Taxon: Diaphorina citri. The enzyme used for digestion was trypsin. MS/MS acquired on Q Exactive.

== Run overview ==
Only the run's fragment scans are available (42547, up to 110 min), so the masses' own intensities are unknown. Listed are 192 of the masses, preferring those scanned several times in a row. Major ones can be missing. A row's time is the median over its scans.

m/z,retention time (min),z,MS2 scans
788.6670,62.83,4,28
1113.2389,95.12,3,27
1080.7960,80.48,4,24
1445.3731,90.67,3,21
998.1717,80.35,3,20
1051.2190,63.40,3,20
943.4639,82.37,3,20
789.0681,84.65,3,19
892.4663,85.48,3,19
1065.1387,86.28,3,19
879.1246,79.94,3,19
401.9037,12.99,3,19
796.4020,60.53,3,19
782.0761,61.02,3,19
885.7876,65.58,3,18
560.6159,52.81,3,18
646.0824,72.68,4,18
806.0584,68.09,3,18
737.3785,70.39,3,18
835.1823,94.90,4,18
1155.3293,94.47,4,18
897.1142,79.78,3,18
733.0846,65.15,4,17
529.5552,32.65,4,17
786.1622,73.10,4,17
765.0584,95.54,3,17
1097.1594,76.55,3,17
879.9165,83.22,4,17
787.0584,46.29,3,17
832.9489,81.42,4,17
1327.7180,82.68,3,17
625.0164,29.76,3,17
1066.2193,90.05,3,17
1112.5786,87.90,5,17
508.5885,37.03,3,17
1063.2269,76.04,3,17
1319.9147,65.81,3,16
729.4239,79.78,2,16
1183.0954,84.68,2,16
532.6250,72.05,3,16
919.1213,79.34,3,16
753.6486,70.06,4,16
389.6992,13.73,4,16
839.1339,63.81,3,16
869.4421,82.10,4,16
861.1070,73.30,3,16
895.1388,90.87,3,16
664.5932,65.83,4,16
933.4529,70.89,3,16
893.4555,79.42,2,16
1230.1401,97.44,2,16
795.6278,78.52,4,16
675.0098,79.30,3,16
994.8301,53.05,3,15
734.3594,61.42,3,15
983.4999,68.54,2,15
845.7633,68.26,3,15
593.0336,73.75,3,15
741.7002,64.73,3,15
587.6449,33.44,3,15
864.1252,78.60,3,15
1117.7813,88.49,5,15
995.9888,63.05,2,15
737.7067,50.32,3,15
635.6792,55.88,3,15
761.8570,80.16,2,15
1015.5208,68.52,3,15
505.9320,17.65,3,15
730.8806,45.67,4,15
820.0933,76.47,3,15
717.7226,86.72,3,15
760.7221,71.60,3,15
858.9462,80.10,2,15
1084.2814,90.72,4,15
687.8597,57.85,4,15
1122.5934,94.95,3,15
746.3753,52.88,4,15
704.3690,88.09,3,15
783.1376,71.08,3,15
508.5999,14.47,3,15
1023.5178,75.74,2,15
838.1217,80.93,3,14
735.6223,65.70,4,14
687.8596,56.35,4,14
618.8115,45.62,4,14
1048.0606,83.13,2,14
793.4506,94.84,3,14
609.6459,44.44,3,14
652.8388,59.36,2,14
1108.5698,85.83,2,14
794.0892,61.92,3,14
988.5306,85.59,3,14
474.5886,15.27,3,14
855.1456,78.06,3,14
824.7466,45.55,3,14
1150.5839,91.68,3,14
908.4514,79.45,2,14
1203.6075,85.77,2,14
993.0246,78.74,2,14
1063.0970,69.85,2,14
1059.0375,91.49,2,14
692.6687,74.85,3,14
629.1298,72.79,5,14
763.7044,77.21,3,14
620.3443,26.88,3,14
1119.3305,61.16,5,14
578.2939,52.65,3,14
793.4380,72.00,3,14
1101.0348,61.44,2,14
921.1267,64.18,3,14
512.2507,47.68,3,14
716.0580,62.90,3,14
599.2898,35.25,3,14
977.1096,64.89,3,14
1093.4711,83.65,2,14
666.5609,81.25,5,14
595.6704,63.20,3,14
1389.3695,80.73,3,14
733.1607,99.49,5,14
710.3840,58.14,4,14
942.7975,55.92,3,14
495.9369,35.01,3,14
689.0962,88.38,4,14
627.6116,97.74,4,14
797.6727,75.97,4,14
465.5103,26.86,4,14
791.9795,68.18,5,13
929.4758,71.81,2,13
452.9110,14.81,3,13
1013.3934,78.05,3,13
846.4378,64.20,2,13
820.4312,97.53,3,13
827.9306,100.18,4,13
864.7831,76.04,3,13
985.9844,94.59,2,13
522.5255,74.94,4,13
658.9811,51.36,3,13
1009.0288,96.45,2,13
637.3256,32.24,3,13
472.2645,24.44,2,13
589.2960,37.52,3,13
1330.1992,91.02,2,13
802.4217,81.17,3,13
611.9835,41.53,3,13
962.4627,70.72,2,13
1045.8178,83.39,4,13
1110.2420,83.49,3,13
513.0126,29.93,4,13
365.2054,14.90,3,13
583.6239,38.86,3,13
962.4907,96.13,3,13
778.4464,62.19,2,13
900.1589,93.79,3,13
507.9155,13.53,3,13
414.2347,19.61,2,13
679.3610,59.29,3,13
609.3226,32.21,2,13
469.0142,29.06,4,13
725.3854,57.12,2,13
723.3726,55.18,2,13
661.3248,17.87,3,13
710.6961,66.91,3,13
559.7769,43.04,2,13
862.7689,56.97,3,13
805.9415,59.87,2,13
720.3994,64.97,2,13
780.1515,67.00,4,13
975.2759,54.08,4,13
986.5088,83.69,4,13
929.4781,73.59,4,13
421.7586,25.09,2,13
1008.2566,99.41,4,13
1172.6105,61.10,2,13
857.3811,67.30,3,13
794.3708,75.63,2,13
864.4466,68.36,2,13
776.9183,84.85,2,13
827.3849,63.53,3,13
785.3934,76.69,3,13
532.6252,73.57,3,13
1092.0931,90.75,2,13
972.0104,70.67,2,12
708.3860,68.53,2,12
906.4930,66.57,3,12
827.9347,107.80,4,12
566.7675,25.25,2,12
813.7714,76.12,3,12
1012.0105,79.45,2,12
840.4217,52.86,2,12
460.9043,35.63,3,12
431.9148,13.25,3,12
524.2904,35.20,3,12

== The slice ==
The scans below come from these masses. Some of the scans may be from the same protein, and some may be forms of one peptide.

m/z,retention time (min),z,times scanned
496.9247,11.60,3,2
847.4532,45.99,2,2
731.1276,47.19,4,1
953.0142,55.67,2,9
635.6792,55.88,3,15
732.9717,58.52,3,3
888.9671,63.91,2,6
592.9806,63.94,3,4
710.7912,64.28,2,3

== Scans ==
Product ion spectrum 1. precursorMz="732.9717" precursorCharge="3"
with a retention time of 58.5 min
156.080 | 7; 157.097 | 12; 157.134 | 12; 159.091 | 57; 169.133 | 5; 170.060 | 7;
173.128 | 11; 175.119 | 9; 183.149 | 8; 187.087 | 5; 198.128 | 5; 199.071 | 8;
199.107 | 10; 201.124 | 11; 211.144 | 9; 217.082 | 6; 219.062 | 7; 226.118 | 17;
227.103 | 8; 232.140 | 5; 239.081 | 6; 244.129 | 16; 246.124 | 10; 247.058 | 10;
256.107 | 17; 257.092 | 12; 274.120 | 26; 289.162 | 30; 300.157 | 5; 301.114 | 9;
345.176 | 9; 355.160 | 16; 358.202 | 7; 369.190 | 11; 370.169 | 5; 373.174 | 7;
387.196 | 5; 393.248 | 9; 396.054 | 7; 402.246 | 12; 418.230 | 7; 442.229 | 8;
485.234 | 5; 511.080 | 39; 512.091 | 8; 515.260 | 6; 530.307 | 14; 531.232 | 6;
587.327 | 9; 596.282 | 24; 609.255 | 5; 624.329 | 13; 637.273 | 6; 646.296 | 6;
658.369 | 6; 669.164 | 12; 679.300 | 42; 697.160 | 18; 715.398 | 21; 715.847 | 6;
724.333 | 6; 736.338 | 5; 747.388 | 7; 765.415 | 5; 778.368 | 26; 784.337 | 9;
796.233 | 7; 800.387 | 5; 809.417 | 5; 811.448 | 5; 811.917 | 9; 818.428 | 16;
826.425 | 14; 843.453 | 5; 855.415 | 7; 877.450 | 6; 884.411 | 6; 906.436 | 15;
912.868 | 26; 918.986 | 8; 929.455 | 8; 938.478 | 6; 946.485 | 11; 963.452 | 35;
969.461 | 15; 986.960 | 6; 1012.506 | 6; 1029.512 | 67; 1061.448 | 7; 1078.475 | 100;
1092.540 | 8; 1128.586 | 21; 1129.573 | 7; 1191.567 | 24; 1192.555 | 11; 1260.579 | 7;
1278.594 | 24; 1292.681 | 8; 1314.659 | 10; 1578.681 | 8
Potential peptides: {"VGSEPC(+45.99)C(+45.99)DWVGEQGAGHFVK": 0.99}
From: 6-phosphogluconate dehydrogenase, decarboxylating (LOC103510040, A0A1S3D2D0)
Identified fragments: y(3) at 393.25, y(4) at 530.31, y(5) at 587.33, y(6) at 658.37, y(7) at 715.40, y(7)²⁺ at 358.20, y(8) at 843.45, y(10) at 1029.51, y(10)²⁺ at 515.26, y(11) at 1128.59, y(12) at 1314.66, y(14) at 1578.68, y(16)²⁺ at 912.87, b(2) at 157.10, b(3) at 244.13, b(4) at 373.17, y(8)-NH3 at 826.43, b(3)-H2O at 226.12, b(4)-H2O at 355.16, a(4) at 345.18, int. PC(+45.99)C(+45.99) at 396.05, int. PC(+45.99)C(+45.99)D at 511.08, int. PC(+45.99)C(+45.99)DW at 697.16, int. PC(+45.99)C(+45.99)DWV at 796.23, immonium W at 159.09

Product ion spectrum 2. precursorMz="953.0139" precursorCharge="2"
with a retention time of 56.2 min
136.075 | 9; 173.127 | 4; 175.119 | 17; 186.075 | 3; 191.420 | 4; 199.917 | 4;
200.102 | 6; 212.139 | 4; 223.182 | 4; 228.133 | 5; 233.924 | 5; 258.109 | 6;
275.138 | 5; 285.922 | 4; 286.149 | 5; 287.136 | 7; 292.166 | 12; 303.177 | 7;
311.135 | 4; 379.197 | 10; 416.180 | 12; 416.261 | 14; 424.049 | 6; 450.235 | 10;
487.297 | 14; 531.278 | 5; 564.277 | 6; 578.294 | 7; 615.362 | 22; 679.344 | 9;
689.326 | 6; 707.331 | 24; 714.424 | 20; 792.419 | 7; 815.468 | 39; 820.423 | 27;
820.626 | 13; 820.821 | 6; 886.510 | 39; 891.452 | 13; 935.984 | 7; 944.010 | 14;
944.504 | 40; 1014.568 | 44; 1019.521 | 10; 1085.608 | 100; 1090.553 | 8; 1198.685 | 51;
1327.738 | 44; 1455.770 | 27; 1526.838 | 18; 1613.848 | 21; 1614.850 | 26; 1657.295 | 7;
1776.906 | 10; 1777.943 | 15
Potential peptides: {"KYSAQEIAQATVQALQR": 0.99}
From: Fructose-bisphosphate aldolase (LOC103518844, A0A1S3DJC1)
Identified fragments: y(1) at 175.12, y(2) at 303.18, y(3) at 416.26, y(4) at 487.30, y(5) at 615.36, y(6) at 714.42, y(7) at 815.47, y(8) at 886.51, y(9) at 1014.57, y(10) at 1085.61, y(11) at 1198.69, y(12) at 1327.74, y(13) at 1455.77, y(14) at 1526.84, y(15) at 1613.85, y(16) at 1776.91, b(2) at 292.17, b(3) at 379.20, b(4) at 450.24, b(5) at 578.29, b(6) at 707.33, b(7) at 820.42, b(8) at 891.45, b(9) at 1019.52, b(10) at 1090.55, y(2)-NH3 at 286.15, b(2)-NH3 at 275.14, b(6)-H2O at 689.33, a(6) at 679.34, a(7) at 792.42, prec-H2O²⁺ at 944.01, prec-NH3²⁺ at 944.50, int. AQ at 200.10, int. VQ at 228.13, int. QE at 258.11, int. SAQ at 287.14, int. SAQE at 416.18, immonium Y at 136.08, y(15) isotope at 1614.85

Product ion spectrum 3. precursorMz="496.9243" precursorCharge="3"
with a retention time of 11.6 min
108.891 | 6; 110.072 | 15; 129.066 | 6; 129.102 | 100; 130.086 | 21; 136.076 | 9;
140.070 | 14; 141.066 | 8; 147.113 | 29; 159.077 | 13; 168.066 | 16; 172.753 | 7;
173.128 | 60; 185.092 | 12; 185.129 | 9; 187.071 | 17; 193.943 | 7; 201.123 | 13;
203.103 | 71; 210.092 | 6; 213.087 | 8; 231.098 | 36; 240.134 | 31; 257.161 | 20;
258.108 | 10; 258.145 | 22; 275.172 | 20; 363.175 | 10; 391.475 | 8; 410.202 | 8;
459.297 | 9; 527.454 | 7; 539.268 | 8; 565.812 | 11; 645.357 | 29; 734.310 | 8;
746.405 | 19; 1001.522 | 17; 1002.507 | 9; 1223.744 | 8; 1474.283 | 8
Potential peptides: {"TEEKGPTTGEAIQK": 0.99}
From: Charged multivesicular body protein 4c isoform X1 (LOC103507316, A0A1S3CXS3)
Identified fragments: y(1) at 147.11, y(2) at 275.17, y(4) at 459.30, y(6) at 645.36, y(7) at 746.41, y(10) at 1001.52, b(2) at 231.10, y(1)-H2O at 129.10, y(1)-NH3 at 130.09, y(2)-H2O at 257.16, y(2)-NH3 at 258.15, b(2)-H2O at 213.09, b(7)-H2O²⁺ at 363.18, a(2) at 203.10, int. GEA at 258.11

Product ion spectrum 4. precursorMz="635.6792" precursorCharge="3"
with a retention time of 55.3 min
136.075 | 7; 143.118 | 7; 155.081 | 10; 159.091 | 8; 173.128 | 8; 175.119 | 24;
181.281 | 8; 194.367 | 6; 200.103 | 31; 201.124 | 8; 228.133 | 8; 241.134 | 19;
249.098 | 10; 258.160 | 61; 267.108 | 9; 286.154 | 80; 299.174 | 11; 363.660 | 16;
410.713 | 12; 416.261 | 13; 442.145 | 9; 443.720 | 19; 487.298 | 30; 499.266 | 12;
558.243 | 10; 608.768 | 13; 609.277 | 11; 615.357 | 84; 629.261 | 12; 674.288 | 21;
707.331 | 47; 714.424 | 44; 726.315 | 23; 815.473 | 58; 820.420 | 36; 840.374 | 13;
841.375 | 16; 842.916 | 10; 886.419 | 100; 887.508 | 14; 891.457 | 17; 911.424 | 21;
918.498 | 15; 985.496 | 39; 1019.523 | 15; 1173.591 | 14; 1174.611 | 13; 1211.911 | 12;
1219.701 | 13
The same neutral mass as scan 2, at another charge. Shared peaks include that scan's b(8), b(9), y(1), y(3), y(4), y(5), y(6) and y(7).
Potential peptides: {"KYSAQEIAQATVQALQR": 0.99}
From: Fructose-bisphosphate aldolase (LOC103518844, A0A1S3DJC1)
Identified fragments: y(1) at 175.12, y(3) at 416.26, y(4) at 487.30, y(5) at 615.36, y(6) at 714.42, y(7) at 815.47, b(6) at 707.33, b(7) at 820.42, b(7)²⁺ at 410.71, b(8) at 891.46, b(9) at 1019.52, y(2)-NH3 at 286.15, b(11)-H2O at 1173.59, int. TV-CO at 173.13, int. AQ at 200.10, int. TV at 201.12, int. VQ at 228.13, immonium Y at 136.08

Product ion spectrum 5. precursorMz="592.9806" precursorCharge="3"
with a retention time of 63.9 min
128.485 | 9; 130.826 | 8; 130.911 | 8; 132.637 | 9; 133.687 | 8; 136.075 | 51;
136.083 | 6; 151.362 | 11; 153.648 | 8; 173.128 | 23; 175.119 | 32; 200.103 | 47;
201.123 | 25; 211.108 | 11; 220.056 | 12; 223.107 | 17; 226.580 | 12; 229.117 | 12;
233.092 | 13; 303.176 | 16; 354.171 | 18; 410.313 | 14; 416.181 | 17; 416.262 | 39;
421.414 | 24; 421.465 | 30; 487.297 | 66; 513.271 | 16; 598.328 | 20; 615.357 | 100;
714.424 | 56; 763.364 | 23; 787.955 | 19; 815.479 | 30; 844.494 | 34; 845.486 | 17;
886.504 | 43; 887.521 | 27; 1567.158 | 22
Compared with scan 2, this peptide measures about 128.09 Da lighter. Recurring here: scan 2's y(1), y(2), y(3), y(4), y(5), y(6), y(7) and y(8). Shifted by that mass: that scan's b(8) to 763.36 (b(7) here).
Potential peptides: {"YSAQEIAQATVQALQR": 0.99}
From: Fructose-bisphosphate aldolase (LOC103518844, A0A1S3DJC1)
Identified fragments: y(1) at 175.12, y(2) at 303.18, y(3) at 416.26, y(4) at 487.30, y(5) at 615.36, y(6) at 714.42, y(7) at 815.48, y(8) at 886.50, b(7) at 763.36, y(5)-NH3 at 598.33, b(2)-H2O at 233.09, a(2) at 223.11, int. TV-CO at 173.13, int. AQ at 200.10, int. TV at 201.12, int. SAQE at 416.18, immonium Y at 136.08

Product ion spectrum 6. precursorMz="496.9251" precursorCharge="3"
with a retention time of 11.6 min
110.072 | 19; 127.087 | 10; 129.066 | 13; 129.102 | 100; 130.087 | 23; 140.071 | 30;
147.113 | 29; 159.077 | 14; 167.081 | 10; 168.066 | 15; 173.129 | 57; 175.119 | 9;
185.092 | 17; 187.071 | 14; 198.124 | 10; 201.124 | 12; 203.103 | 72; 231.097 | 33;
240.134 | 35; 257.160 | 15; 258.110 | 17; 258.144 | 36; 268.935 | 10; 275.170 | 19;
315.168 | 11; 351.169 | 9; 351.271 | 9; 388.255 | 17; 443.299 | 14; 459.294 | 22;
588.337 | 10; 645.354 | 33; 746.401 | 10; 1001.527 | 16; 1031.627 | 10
The same precursor as scan 3 and at about the same time. The peaks in common include scan 3's b(2), y(1), y(2), y(4), y(6), y(7) and y(10).
Potential peptides: {"TEEKGPTTGEAIQK": 0.99}
From: Charged multivesicular body protein 4c isoform X1 (LOC103507316, A0A1S3CXS3)
Identified fragments: y(1) at 147.11, y(2) at 275.17, y(3) at 388.26, y(4) at 459.29, y(5) at 588.34, y(6) at 645.35, y(7) at 746.40, y(10) at 1001.53, b(2) at 231.10, y(1)-H2O at 129.10, y(1)-NH3 at 130.09, y(2)-H2O at 257.16, y(2)-NH3 at 258.14, a(2) at 203.10, int. TG at 159.08, int. GE at 187.07, int. GEA at 258.11, int. EKG at 315.17

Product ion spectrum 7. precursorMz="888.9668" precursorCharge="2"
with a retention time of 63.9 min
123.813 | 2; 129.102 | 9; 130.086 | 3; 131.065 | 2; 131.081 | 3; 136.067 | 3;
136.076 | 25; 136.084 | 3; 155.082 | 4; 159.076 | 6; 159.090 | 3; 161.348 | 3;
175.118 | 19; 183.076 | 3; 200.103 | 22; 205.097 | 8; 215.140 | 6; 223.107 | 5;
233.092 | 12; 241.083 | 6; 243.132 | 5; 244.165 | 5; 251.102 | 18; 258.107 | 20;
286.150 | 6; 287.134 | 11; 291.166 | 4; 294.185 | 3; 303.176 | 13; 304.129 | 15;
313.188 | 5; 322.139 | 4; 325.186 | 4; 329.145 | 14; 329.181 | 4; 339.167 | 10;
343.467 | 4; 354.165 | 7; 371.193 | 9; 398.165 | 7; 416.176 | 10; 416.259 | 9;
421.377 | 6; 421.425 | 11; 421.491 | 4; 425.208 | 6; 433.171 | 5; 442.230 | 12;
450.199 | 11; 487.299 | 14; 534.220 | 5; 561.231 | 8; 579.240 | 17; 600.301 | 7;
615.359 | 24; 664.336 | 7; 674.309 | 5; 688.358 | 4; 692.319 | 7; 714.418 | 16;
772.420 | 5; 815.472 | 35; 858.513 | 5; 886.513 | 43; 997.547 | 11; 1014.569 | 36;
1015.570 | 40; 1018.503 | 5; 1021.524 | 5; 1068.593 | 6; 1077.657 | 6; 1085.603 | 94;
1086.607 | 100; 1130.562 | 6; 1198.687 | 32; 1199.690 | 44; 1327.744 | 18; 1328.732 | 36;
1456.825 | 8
Same neutral mass as scan 5, in a different charge state and at about the same time. Recurring here: that scan's y(1), y(2), y(3), y(4), y(5), y(6), y(7) and y(8).
Potential peptides: {"YSAQEIAQATVQALQR": 0.99}
From: Fructose-bisphosphate aldolase (LOC103518844, A0A1S3DJC1)
Identified fragments: y(1) at 175.12, y(2) at 303.18, y(3) at 416.26, y(4) at 487.30, y(5) at 615.36, y(6) at 714.42, y(7) at 815.47, y(8) at 886.51, y(9) at 1014.57, y(10) at 1085.60, y(11) at 1198.69, y(12) at 1327.74, b(2) at 251.10, b(3) at 322.14, b(4) at 450.20, b(5) at 579.24, b(6) at 692.32, y(2)-NH3 at 286.15, y(9)-NH3 at 997.55, b(2)-H2O at 233.09, b(3)-H2O at 304.13, b(4)-NH3 at 433.17, b(5)-H2O at 561.23, b(6)-H2O at 674.31, a(2) at 223.11, int. SA-CO at 131.08, int. SA at 159.08, int. AQ at 200.10, int. EI-CO at 215.14, int. EI at 243.13, int. QE at 258.11, int. SAQ at 287.13, int. IAQ at 313.19, int. AQE at 329.15, int. TVQ at 329.18, int. QEI at 371.19, int. SAQE at 416.18, int. AQEI at 442.23, immonium Y at 136.08, y(9) isotope at 1015.57, y(10) isotope at 1086.61, y(11) isotope at 1199.69

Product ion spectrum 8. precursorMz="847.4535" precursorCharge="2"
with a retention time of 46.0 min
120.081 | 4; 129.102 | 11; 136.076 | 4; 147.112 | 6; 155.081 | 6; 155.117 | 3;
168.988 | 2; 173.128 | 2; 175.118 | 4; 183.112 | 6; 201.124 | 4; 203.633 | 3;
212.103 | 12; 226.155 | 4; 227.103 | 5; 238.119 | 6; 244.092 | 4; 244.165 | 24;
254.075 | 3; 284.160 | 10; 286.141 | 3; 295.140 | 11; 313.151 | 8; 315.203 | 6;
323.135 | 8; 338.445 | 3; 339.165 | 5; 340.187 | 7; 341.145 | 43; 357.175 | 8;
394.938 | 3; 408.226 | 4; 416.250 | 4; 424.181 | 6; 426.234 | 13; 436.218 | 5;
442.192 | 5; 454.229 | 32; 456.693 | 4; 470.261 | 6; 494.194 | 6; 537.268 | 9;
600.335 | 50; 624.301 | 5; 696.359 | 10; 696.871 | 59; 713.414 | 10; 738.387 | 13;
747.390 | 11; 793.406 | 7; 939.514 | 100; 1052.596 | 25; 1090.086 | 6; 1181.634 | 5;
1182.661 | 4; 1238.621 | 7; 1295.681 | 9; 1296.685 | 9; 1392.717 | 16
Potential peptides: {"LSTPGGELPEIPSTAPK": 0.99}
From: Charged multivesicular body protein 4c isoform X1 (LOC103507316, A0A1S3CXS3)
Identified fragments: y(1) at 147.11, y(2) at 244.17, y(3) at 315.20, y(4) at 416.25, y(6) at 600.34, y(7) at 713.41, y(9) at 939.51, y(9)²⁺ at 470.26, y(10) at 1052.60, y(11) at 1181.63, y(13) at 1295.68, y(14) at 1392.72, y(14)²⁺ at 696.87, y(15)²⁺ at 747.39, b(2) at 201.12, y(1)-H2O at 129.10, y(2)-H2O at 226.16, y(15)-H2O²⁺ at 738.39, b(2)-H2O at 183.11, b(3)-H2O at 284.16, b(7)-H2O at 624.30, a(2) at 173.13, int. PG at 155.08, int. PGG at 212.10, int. PE at 227.10, int. GGE at 244.09, int. STP at 286.14, int. TPGG at 313.15, int. ELP at 340.19, int. PGGE at 341.15, int. GGEL at 357.18, int. PGGEL at 454.23, y(13) isotope at 1296.69

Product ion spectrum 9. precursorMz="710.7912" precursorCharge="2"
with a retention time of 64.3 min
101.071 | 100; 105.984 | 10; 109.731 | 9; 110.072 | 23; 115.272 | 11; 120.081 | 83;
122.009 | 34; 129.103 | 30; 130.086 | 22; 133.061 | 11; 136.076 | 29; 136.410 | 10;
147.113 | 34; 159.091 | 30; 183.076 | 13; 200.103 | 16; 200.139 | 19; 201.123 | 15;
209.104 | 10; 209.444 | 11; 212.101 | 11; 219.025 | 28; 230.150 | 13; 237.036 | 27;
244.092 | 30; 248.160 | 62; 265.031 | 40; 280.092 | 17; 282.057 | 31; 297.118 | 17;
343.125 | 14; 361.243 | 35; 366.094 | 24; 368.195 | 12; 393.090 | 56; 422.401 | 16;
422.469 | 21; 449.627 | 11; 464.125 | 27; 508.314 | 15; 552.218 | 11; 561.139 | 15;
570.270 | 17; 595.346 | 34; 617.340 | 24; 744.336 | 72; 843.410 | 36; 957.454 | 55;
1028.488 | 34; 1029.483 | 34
Potential peptides: {"C(+45.99)DQANVC(+45.99)SFLTK": 0.99}
From: Uncharacterized protein LOC103506671 (LOC103506671, A0A1S3CWQ4)
Identified fragments: y(1) at 147.11, y(2) at 248.16, y(3) at 361.24, y(4) at 508.31, y(5) at 595.35, y(6) at 744.34, y(7) at 843.41, y(8) at 957.45, y(9) at 1028.49, b(2) at 265.03, b(3) at 393.09, b(4) at 464.13, y(1)-H2O at 129.10, y(1)-NH3 at 130.09, y(2)-H2O at 230.15, y(10)-NH3²⁺ at 570.27, b(5)-NH3 at 561.14, a(1) at 122.01, a(2) at 237.04, int. QA at 200.10, int. DQ at 244.09, immonium Q at 101.07, immonium F at 120.08, y(9) isotope at 1029.48

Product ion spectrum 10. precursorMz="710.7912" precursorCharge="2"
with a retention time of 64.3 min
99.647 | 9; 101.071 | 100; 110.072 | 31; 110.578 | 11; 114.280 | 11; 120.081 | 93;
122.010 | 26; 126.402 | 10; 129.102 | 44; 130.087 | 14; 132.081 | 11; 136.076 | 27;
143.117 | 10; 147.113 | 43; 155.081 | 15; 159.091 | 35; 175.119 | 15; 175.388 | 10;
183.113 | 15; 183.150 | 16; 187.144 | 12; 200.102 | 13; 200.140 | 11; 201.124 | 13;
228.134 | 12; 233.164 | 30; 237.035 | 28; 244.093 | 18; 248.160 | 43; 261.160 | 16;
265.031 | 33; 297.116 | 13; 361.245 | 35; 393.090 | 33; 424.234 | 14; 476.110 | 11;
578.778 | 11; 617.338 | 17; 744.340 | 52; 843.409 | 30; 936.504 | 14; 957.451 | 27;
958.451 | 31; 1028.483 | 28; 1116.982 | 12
Same precursor as scan 9 and at about the same time. Shared peaks include that scan's b(3), y(1), y(2), y(3), y(6), y(7), y(8) and y(9).
Potential peptides: {"C(+45.99)DQANVC(+45.99)SFLTK": 0.99}
From: Uncharacterized protein LOC103506671 (LOC103506671, A0A1S3CWQ4)
Identified fragments: y(1) at 147.11, y(2) at 248.16, y(3) at 361.25, y(6) at 744.34, y(7) at 843.41, y(8) at 957.45, y(9) at 1028.48, y(10)²⁺ at 578.78, b(2) at 265.03, b(3) at 393.09, y(1)-H2O at 129.10, y(1)-NH3 at 130.09, a(1) at 122.01, a(2) at 237.04, int. QA at 200.10, int. FL-CO at 233.16, int. DQ at 244.09, int. FL at 261.16, immonium Q at 101.07, immonium F at 120.08, y(8) isotope at 958.45

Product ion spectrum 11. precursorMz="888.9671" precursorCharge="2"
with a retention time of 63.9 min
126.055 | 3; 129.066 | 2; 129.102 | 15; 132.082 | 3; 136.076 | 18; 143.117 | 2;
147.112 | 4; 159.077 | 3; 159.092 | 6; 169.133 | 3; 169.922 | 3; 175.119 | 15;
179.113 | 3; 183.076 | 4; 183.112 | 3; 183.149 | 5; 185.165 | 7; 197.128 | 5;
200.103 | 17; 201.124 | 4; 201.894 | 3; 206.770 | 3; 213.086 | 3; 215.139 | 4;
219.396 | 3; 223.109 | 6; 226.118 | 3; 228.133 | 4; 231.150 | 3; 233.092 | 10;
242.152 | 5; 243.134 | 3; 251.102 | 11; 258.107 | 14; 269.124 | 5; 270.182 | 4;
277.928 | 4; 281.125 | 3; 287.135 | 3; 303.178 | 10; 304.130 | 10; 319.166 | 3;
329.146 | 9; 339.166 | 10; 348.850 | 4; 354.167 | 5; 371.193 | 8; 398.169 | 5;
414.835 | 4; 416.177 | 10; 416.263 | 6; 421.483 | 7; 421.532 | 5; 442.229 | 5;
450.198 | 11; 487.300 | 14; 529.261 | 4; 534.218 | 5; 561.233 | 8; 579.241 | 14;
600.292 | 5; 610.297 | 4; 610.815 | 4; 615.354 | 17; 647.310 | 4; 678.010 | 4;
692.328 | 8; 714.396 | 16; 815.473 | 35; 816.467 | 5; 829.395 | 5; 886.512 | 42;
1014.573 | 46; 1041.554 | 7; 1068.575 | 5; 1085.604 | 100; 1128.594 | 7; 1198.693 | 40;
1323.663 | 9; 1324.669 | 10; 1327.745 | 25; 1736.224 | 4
Same neutral mass as scan 5, in a different charge state and at about the same time. Recurring here: that scan's y(1), y(2), y(3), y(4), y(5), y(7) and y(8).
Potential peptides: {"YSAQEIAQATVQALQR": 0.99}
From: Fructose-bisphosphate aldolase (LOC103518844, A0A1S3DJC1)
Identified fragments: y(1) at 175.12, y(2) at 303.18, y(3) at 416.26, y(4) at 487.30, y(5) at 615.35, y(7) at 815.47, y(8) at 886.51, y(9) at 1014.57, y(10) at 1085.60, y(11) at 1198.69, y(12) at 1327.75, b(2) at 251.10, b(4) at 450.20, b(5) at 579.24, b(6) at 692.33, y(10)-NH3 at 1068.58, b(2)-H2O at 233.09, b(3)-H2O at 304.13, b(5)-H2O at 561.23, a(2) at 223.11, int. SA at 159.08, int. TV-H2O at 183.11, int. AQ at 200.10, int. TV at 201.12, int. EI-CO at 215.14, int. VQ at 228.13, int. LQ at 242.15, int. EI at 243.13, int. QE at 258.11, int. SAQ-H2O at 269.12, int. SAQ at 287.14, int. AQE at 329.15, int. QEI at 371.19, int. SAQE at 416.18, int. AQEI at 442.23, immonium Y at 136.08

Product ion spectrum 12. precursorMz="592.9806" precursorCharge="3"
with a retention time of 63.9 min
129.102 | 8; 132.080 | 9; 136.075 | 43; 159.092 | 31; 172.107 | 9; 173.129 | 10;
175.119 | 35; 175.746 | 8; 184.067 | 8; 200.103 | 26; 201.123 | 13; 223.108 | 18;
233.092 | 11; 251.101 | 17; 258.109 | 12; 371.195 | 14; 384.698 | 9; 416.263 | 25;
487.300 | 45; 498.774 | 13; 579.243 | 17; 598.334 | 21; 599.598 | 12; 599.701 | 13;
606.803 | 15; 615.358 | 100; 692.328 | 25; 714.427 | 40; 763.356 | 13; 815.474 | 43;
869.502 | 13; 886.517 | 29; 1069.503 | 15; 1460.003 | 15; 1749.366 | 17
Same precursor as scan 5 and at about the same time. The peaks in common include that scan's b(7), y(1), y(3), y(4), y(5), y(6), y(7) and y(8).
Potential peptides: {"YSAQEIAQATVQALQR": 0.99}
From: Fructose-bisphosphate aldolase (LOC103518844, A0A1S3DJC1)
Identified fragments: y(1) at 175.12, y(3) at 416.26, y(4) at 487.30, y(5) at 615.36, y(6) at 714.43, y(7) at 815.47, y(8) at 886.52, b(2) at 251.10, b(5) at 579.24, b(6) at 692.33, b(7) at 763.36, y(5)-NH3 at 598.33, b(2)-H2O at 233.09, a(2) at 223.11, int. AQ-CO at 172.11, int. TV-CO at 173.13, int. AQ at 200.10, int. TV at 201.12, int. QE at 258.11, int. QEI at 371.20, immonium Y at 136.08

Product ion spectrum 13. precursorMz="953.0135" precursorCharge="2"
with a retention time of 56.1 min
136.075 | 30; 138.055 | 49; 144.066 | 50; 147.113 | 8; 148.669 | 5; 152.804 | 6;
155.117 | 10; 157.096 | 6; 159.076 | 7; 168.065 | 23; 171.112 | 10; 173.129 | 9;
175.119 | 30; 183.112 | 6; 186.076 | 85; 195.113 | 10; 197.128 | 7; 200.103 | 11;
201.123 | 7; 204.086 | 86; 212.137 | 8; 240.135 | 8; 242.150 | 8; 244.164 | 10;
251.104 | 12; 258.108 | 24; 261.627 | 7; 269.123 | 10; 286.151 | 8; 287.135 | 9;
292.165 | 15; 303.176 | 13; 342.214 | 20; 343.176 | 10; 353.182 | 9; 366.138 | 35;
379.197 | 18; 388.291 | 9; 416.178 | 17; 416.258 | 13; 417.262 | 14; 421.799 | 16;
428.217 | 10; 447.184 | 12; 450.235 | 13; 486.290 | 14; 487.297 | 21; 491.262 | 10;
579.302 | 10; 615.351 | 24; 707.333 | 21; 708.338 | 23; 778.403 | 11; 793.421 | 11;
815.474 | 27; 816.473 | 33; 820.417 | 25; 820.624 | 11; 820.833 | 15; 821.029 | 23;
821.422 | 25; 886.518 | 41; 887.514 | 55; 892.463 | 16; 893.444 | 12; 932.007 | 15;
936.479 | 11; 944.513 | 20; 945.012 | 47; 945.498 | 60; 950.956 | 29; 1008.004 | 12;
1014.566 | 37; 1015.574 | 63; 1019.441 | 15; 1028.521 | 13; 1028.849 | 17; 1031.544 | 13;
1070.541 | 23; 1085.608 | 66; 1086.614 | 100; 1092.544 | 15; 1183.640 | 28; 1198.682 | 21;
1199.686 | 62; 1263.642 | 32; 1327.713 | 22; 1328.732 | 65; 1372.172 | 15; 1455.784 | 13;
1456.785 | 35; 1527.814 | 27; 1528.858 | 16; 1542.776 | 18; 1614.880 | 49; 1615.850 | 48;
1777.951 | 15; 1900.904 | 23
Same precursor as scan 2 and at about the same time. Shared peaks include that scan's y(5), y(7), y(8), y(9), y(10), y(11), y(12) and y(13).
Potential peptides: {"KYSAQEIAQATVQALQR": 0.99}
From: Fructose-bisphosphate aldolase (LOC103518844, A0A1S3DJC1)
Identified fragments: y(1) at 175.12, y(2) at 303.18, y(3) at 416.26, y(4) at 487.30, y(5) at 615.35, y(7) at 815.47, y(8) at 886.52, y(9) at 1014.57, y(10) at 1085.61, y(11) at 1198.68, y(12) at 1327.71, y(13) at 1455.78, b(2) at 292.17, b(3) at 379.20, b(4) at 450.24, b(6) at 707.33, b(7) at 820.42, y(2)-NH3 at 286.15, b(15)-NH3²⁺ at 793.42, prec-NH3²⁺ at 944.51, int. SAQ-H2O at 269.12, int. SAQ at 287.14, int. SAQE at 416.18, immonium Y at 136.08

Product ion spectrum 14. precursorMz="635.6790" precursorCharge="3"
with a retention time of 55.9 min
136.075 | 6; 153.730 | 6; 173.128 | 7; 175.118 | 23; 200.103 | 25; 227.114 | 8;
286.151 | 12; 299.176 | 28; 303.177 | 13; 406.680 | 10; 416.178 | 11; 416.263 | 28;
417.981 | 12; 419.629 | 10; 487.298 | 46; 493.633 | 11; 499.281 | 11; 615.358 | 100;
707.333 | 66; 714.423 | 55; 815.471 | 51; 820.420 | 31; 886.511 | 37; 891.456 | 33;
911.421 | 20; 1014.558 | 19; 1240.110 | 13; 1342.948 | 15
The same precursor as scan 4. Shared peaks include scan 4's b(7), b(8), y(1), y(3), y(4), y(5), y(6) and y(7).
Potential peptides: {"KYSAQEIAQATVQALQR": 0.99}
From: Fructose-bisphosphate aldolase (LOC103518844, A0A1S3DJC1)
Identified fragments: y(1) at 175.12, y(2) at 303.18, y(3) at 416.26, y(4) at 487.30, y(5) at 615.36, y(6) at 714.42, y(7) at 815.47, y(8) at 886.51, y(9) at 1014.56, b(6) at 707.33, b(7) at 820.42, b(8) at 891.46, y(2)-NH3 at 286.15, int. AQ at 200.10, int. SAQE at 416.18, immonium Y at 136.08

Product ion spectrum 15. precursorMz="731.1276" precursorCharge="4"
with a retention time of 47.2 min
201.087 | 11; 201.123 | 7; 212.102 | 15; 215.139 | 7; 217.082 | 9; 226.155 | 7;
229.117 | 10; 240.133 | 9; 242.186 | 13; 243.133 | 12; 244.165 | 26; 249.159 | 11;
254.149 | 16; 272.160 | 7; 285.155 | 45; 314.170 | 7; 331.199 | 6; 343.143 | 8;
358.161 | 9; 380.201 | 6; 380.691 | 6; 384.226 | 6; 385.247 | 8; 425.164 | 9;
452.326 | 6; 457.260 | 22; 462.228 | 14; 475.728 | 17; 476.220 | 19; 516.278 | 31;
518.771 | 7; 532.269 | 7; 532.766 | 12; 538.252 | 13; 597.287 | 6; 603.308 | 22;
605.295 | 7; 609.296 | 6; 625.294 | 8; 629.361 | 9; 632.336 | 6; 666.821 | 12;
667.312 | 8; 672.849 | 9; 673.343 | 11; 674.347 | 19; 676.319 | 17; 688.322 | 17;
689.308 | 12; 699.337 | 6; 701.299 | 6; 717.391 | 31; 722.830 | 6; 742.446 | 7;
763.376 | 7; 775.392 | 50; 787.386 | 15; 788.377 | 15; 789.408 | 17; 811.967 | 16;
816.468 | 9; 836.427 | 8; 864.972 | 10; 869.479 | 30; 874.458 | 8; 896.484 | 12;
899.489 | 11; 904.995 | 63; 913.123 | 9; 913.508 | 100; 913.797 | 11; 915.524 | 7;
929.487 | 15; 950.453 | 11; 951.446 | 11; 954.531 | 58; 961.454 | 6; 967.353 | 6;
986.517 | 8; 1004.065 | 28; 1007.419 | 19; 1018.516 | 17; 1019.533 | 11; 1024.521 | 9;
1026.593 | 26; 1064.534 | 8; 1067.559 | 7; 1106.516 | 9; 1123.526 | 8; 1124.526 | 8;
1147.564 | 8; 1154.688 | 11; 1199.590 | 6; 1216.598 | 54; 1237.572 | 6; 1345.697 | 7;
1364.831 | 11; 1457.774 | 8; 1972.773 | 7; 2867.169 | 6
Potential peptides: {"ALN(+0.98)DHHVYLEGTLLKPNMVTAGQSSPK": 0.75}
From: Fructose-bisphosphate aldolase (LOC103518844, A0A1S3DJC1), if the peptide is right
Identified fragments: y(2) at 244.17, y(3) at 331.20, y(6) at 603.31, y(7) at 674.35, y(8) at 775.39, y(9) at 874.46, y(12) at 1216.60, y(13)²⁺ at 672.85, y(14) at 1457.77, y(17)²⁺ at 864.97, y(18)²⁺ at 929.49, y(20)²⁺ at 1067.56, y(23)³⁺ at 836.43, y(25)³⁺ at 913.12, b(6) at 689.31, b(7) at 788.38, b(8) at 951.45, b(8)²⁺ at 476.22, b(9) at 1064.53, b(9)²⁺ at 532.77, b(10)²⁺ at 597.29, b(12)²⁺ at 676.32, b(14)²⁺ at 789.41, b(18)²⁺ at 1024.52, y(2)-H2O at 226.16, y(3)-NH3 at 314.17, y(12)-NH3 at 1199.59, b(12)-H2O²⁺ at 667.31, a(3) at 272.16, int. PNM at 343.14, int. GTLL at 385.25, int. LLKP at 452.33

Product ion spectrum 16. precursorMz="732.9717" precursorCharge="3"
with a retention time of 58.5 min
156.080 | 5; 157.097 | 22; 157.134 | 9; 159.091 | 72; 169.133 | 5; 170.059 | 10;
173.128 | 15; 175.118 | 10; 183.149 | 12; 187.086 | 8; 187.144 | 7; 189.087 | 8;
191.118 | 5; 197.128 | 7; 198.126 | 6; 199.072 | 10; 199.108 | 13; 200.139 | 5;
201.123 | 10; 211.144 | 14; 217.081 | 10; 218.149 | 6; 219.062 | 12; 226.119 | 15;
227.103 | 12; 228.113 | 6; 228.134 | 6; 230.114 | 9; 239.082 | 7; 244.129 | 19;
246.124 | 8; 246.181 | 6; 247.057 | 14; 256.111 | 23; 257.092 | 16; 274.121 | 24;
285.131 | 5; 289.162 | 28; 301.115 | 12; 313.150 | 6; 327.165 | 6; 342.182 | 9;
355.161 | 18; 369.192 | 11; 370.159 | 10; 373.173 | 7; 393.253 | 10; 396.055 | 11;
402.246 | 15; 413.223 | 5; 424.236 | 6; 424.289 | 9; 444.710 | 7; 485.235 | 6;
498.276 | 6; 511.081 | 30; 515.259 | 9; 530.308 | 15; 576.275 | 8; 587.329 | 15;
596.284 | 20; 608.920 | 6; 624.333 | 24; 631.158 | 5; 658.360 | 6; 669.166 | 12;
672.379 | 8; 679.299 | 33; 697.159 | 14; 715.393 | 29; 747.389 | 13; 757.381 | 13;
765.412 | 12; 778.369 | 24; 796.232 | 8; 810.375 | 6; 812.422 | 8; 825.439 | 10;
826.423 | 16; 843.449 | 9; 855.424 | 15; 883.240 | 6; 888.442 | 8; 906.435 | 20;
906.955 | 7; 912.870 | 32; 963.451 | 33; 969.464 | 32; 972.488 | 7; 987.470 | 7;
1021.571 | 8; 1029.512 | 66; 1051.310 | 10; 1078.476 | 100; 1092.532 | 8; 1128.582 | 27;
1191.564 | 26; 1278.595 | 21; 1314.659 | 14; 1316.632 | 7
Same precursor as scan 1 and at about the same time. Shared peaks include that scan's y(6), y(7), y(8), y(10), y(10)²⁺, y(11), y(12) and y(16)²⁺.
Potential peptides: {"VGSEPC(+45.99)C(+45.99)DWVGEQGAGHFVK": 0.99}
From: 6-phosphogluconate dehydrogenase, decarboxylating (LOC103510040, A0A1S3D2D0)
Identified fragments: y(2) at 246.18, y(3) at 393.25, y(3)²⁺ at 197.13, y(4) at 530.31, y(5) at 587.33, y(6) at 658.36, y(7) at 715.39, y(8) at 843.45, y(9) at 972.49, y(10) at 1029.51, y(10)²⁺ at 515.26, y(11) at 1128.58, y(12) at 1314.66, y(16)²⁺ at 912.87, b(2) at 157.10, b(3) at 244.13, b(4) at 373.17, b(8) at 883.24, y(8)-NH3 at 826.42, b(3)-H2O at 226.12, b(4)-H2O at 355.16, b(9)-H2O at 1051.31, int. PC(+45.99)C(+45.99) at 396.06, int. PC(+45.99)C(+45.99)D at 511.08, int. PC(+45.99)C(+45.99)DW at 697.16, int. PC(+45.99)C(+45.99)DWV at 796.23, immonium W at 159.09

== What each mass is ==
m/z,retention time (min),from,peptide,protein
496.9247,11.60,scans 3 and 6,TEEKGPTTGEAIQK,Charged multivesicular body protein 4c isoform X1 (A0A1S3CXS3)
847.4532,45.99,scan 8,LSTPGGELPEIPSTAPK,Charged multivesicular body protein 4c isoform X1 (A0A1S3CXS3)
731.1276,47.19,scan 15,ALN(+0.98)DHHVYLEGTLLKPNMVTAGQSSPK (uncertain),"Fructose-bisphosphate aldolase (A0A1S3DJC1), if the peptide is right"
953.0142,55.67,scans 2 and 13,KYSAQEIAQATVQALQR,Fructose-bisphosphate aldolase (A0A1S3DJC1)
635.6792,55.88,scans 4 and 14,KYSAQEIAQATVQALQR,Fructose-bisphosphate aldolase (A0A1S3DJC1)
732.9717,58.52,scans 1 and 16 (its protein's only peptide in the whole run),VGSEPC(+45.99)C(+45.99)DWVGEQGAGHFVK,"6-phosphogluconate dehydrogenase, decarboxylating (A0A1S3D2D0) (rests on one peptide)"
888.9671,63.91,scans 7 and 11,YSAQEIAQATVQALQR,Fructose-bisphosphate aldolase (A0A1S3DJC1)
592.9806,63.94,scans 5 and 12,YSAQEIAQATVQALQR,Fructose-bisphosphate aldolase (A0A1S3DJC1)
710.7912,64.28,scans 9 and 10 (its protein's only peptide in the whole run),C(+45.99)DQANVC(+45.99)SFLTK,Uncharacterized protein LOC103506671 (A0A1S3CWQ4) (rests on one peptide)

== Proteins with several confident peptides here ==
- Scans 2, 4, 5, 7, 11, 12, 13 and 14: 2 peptides of Fructose-bisphosphate aldolase (LOC103518844, A0A1S3DJC1). These scans cover residues 214-230 of its 243 residues. Scan 15 may belong here too.
- Scans 3, 6 and 8: 2 peptides of Charged multivesicular body protein 4c isoform X1 (LOC103507316, A0A1S3CXS3). These scans cover residues 11-24 and 179-195 of its 221 residues.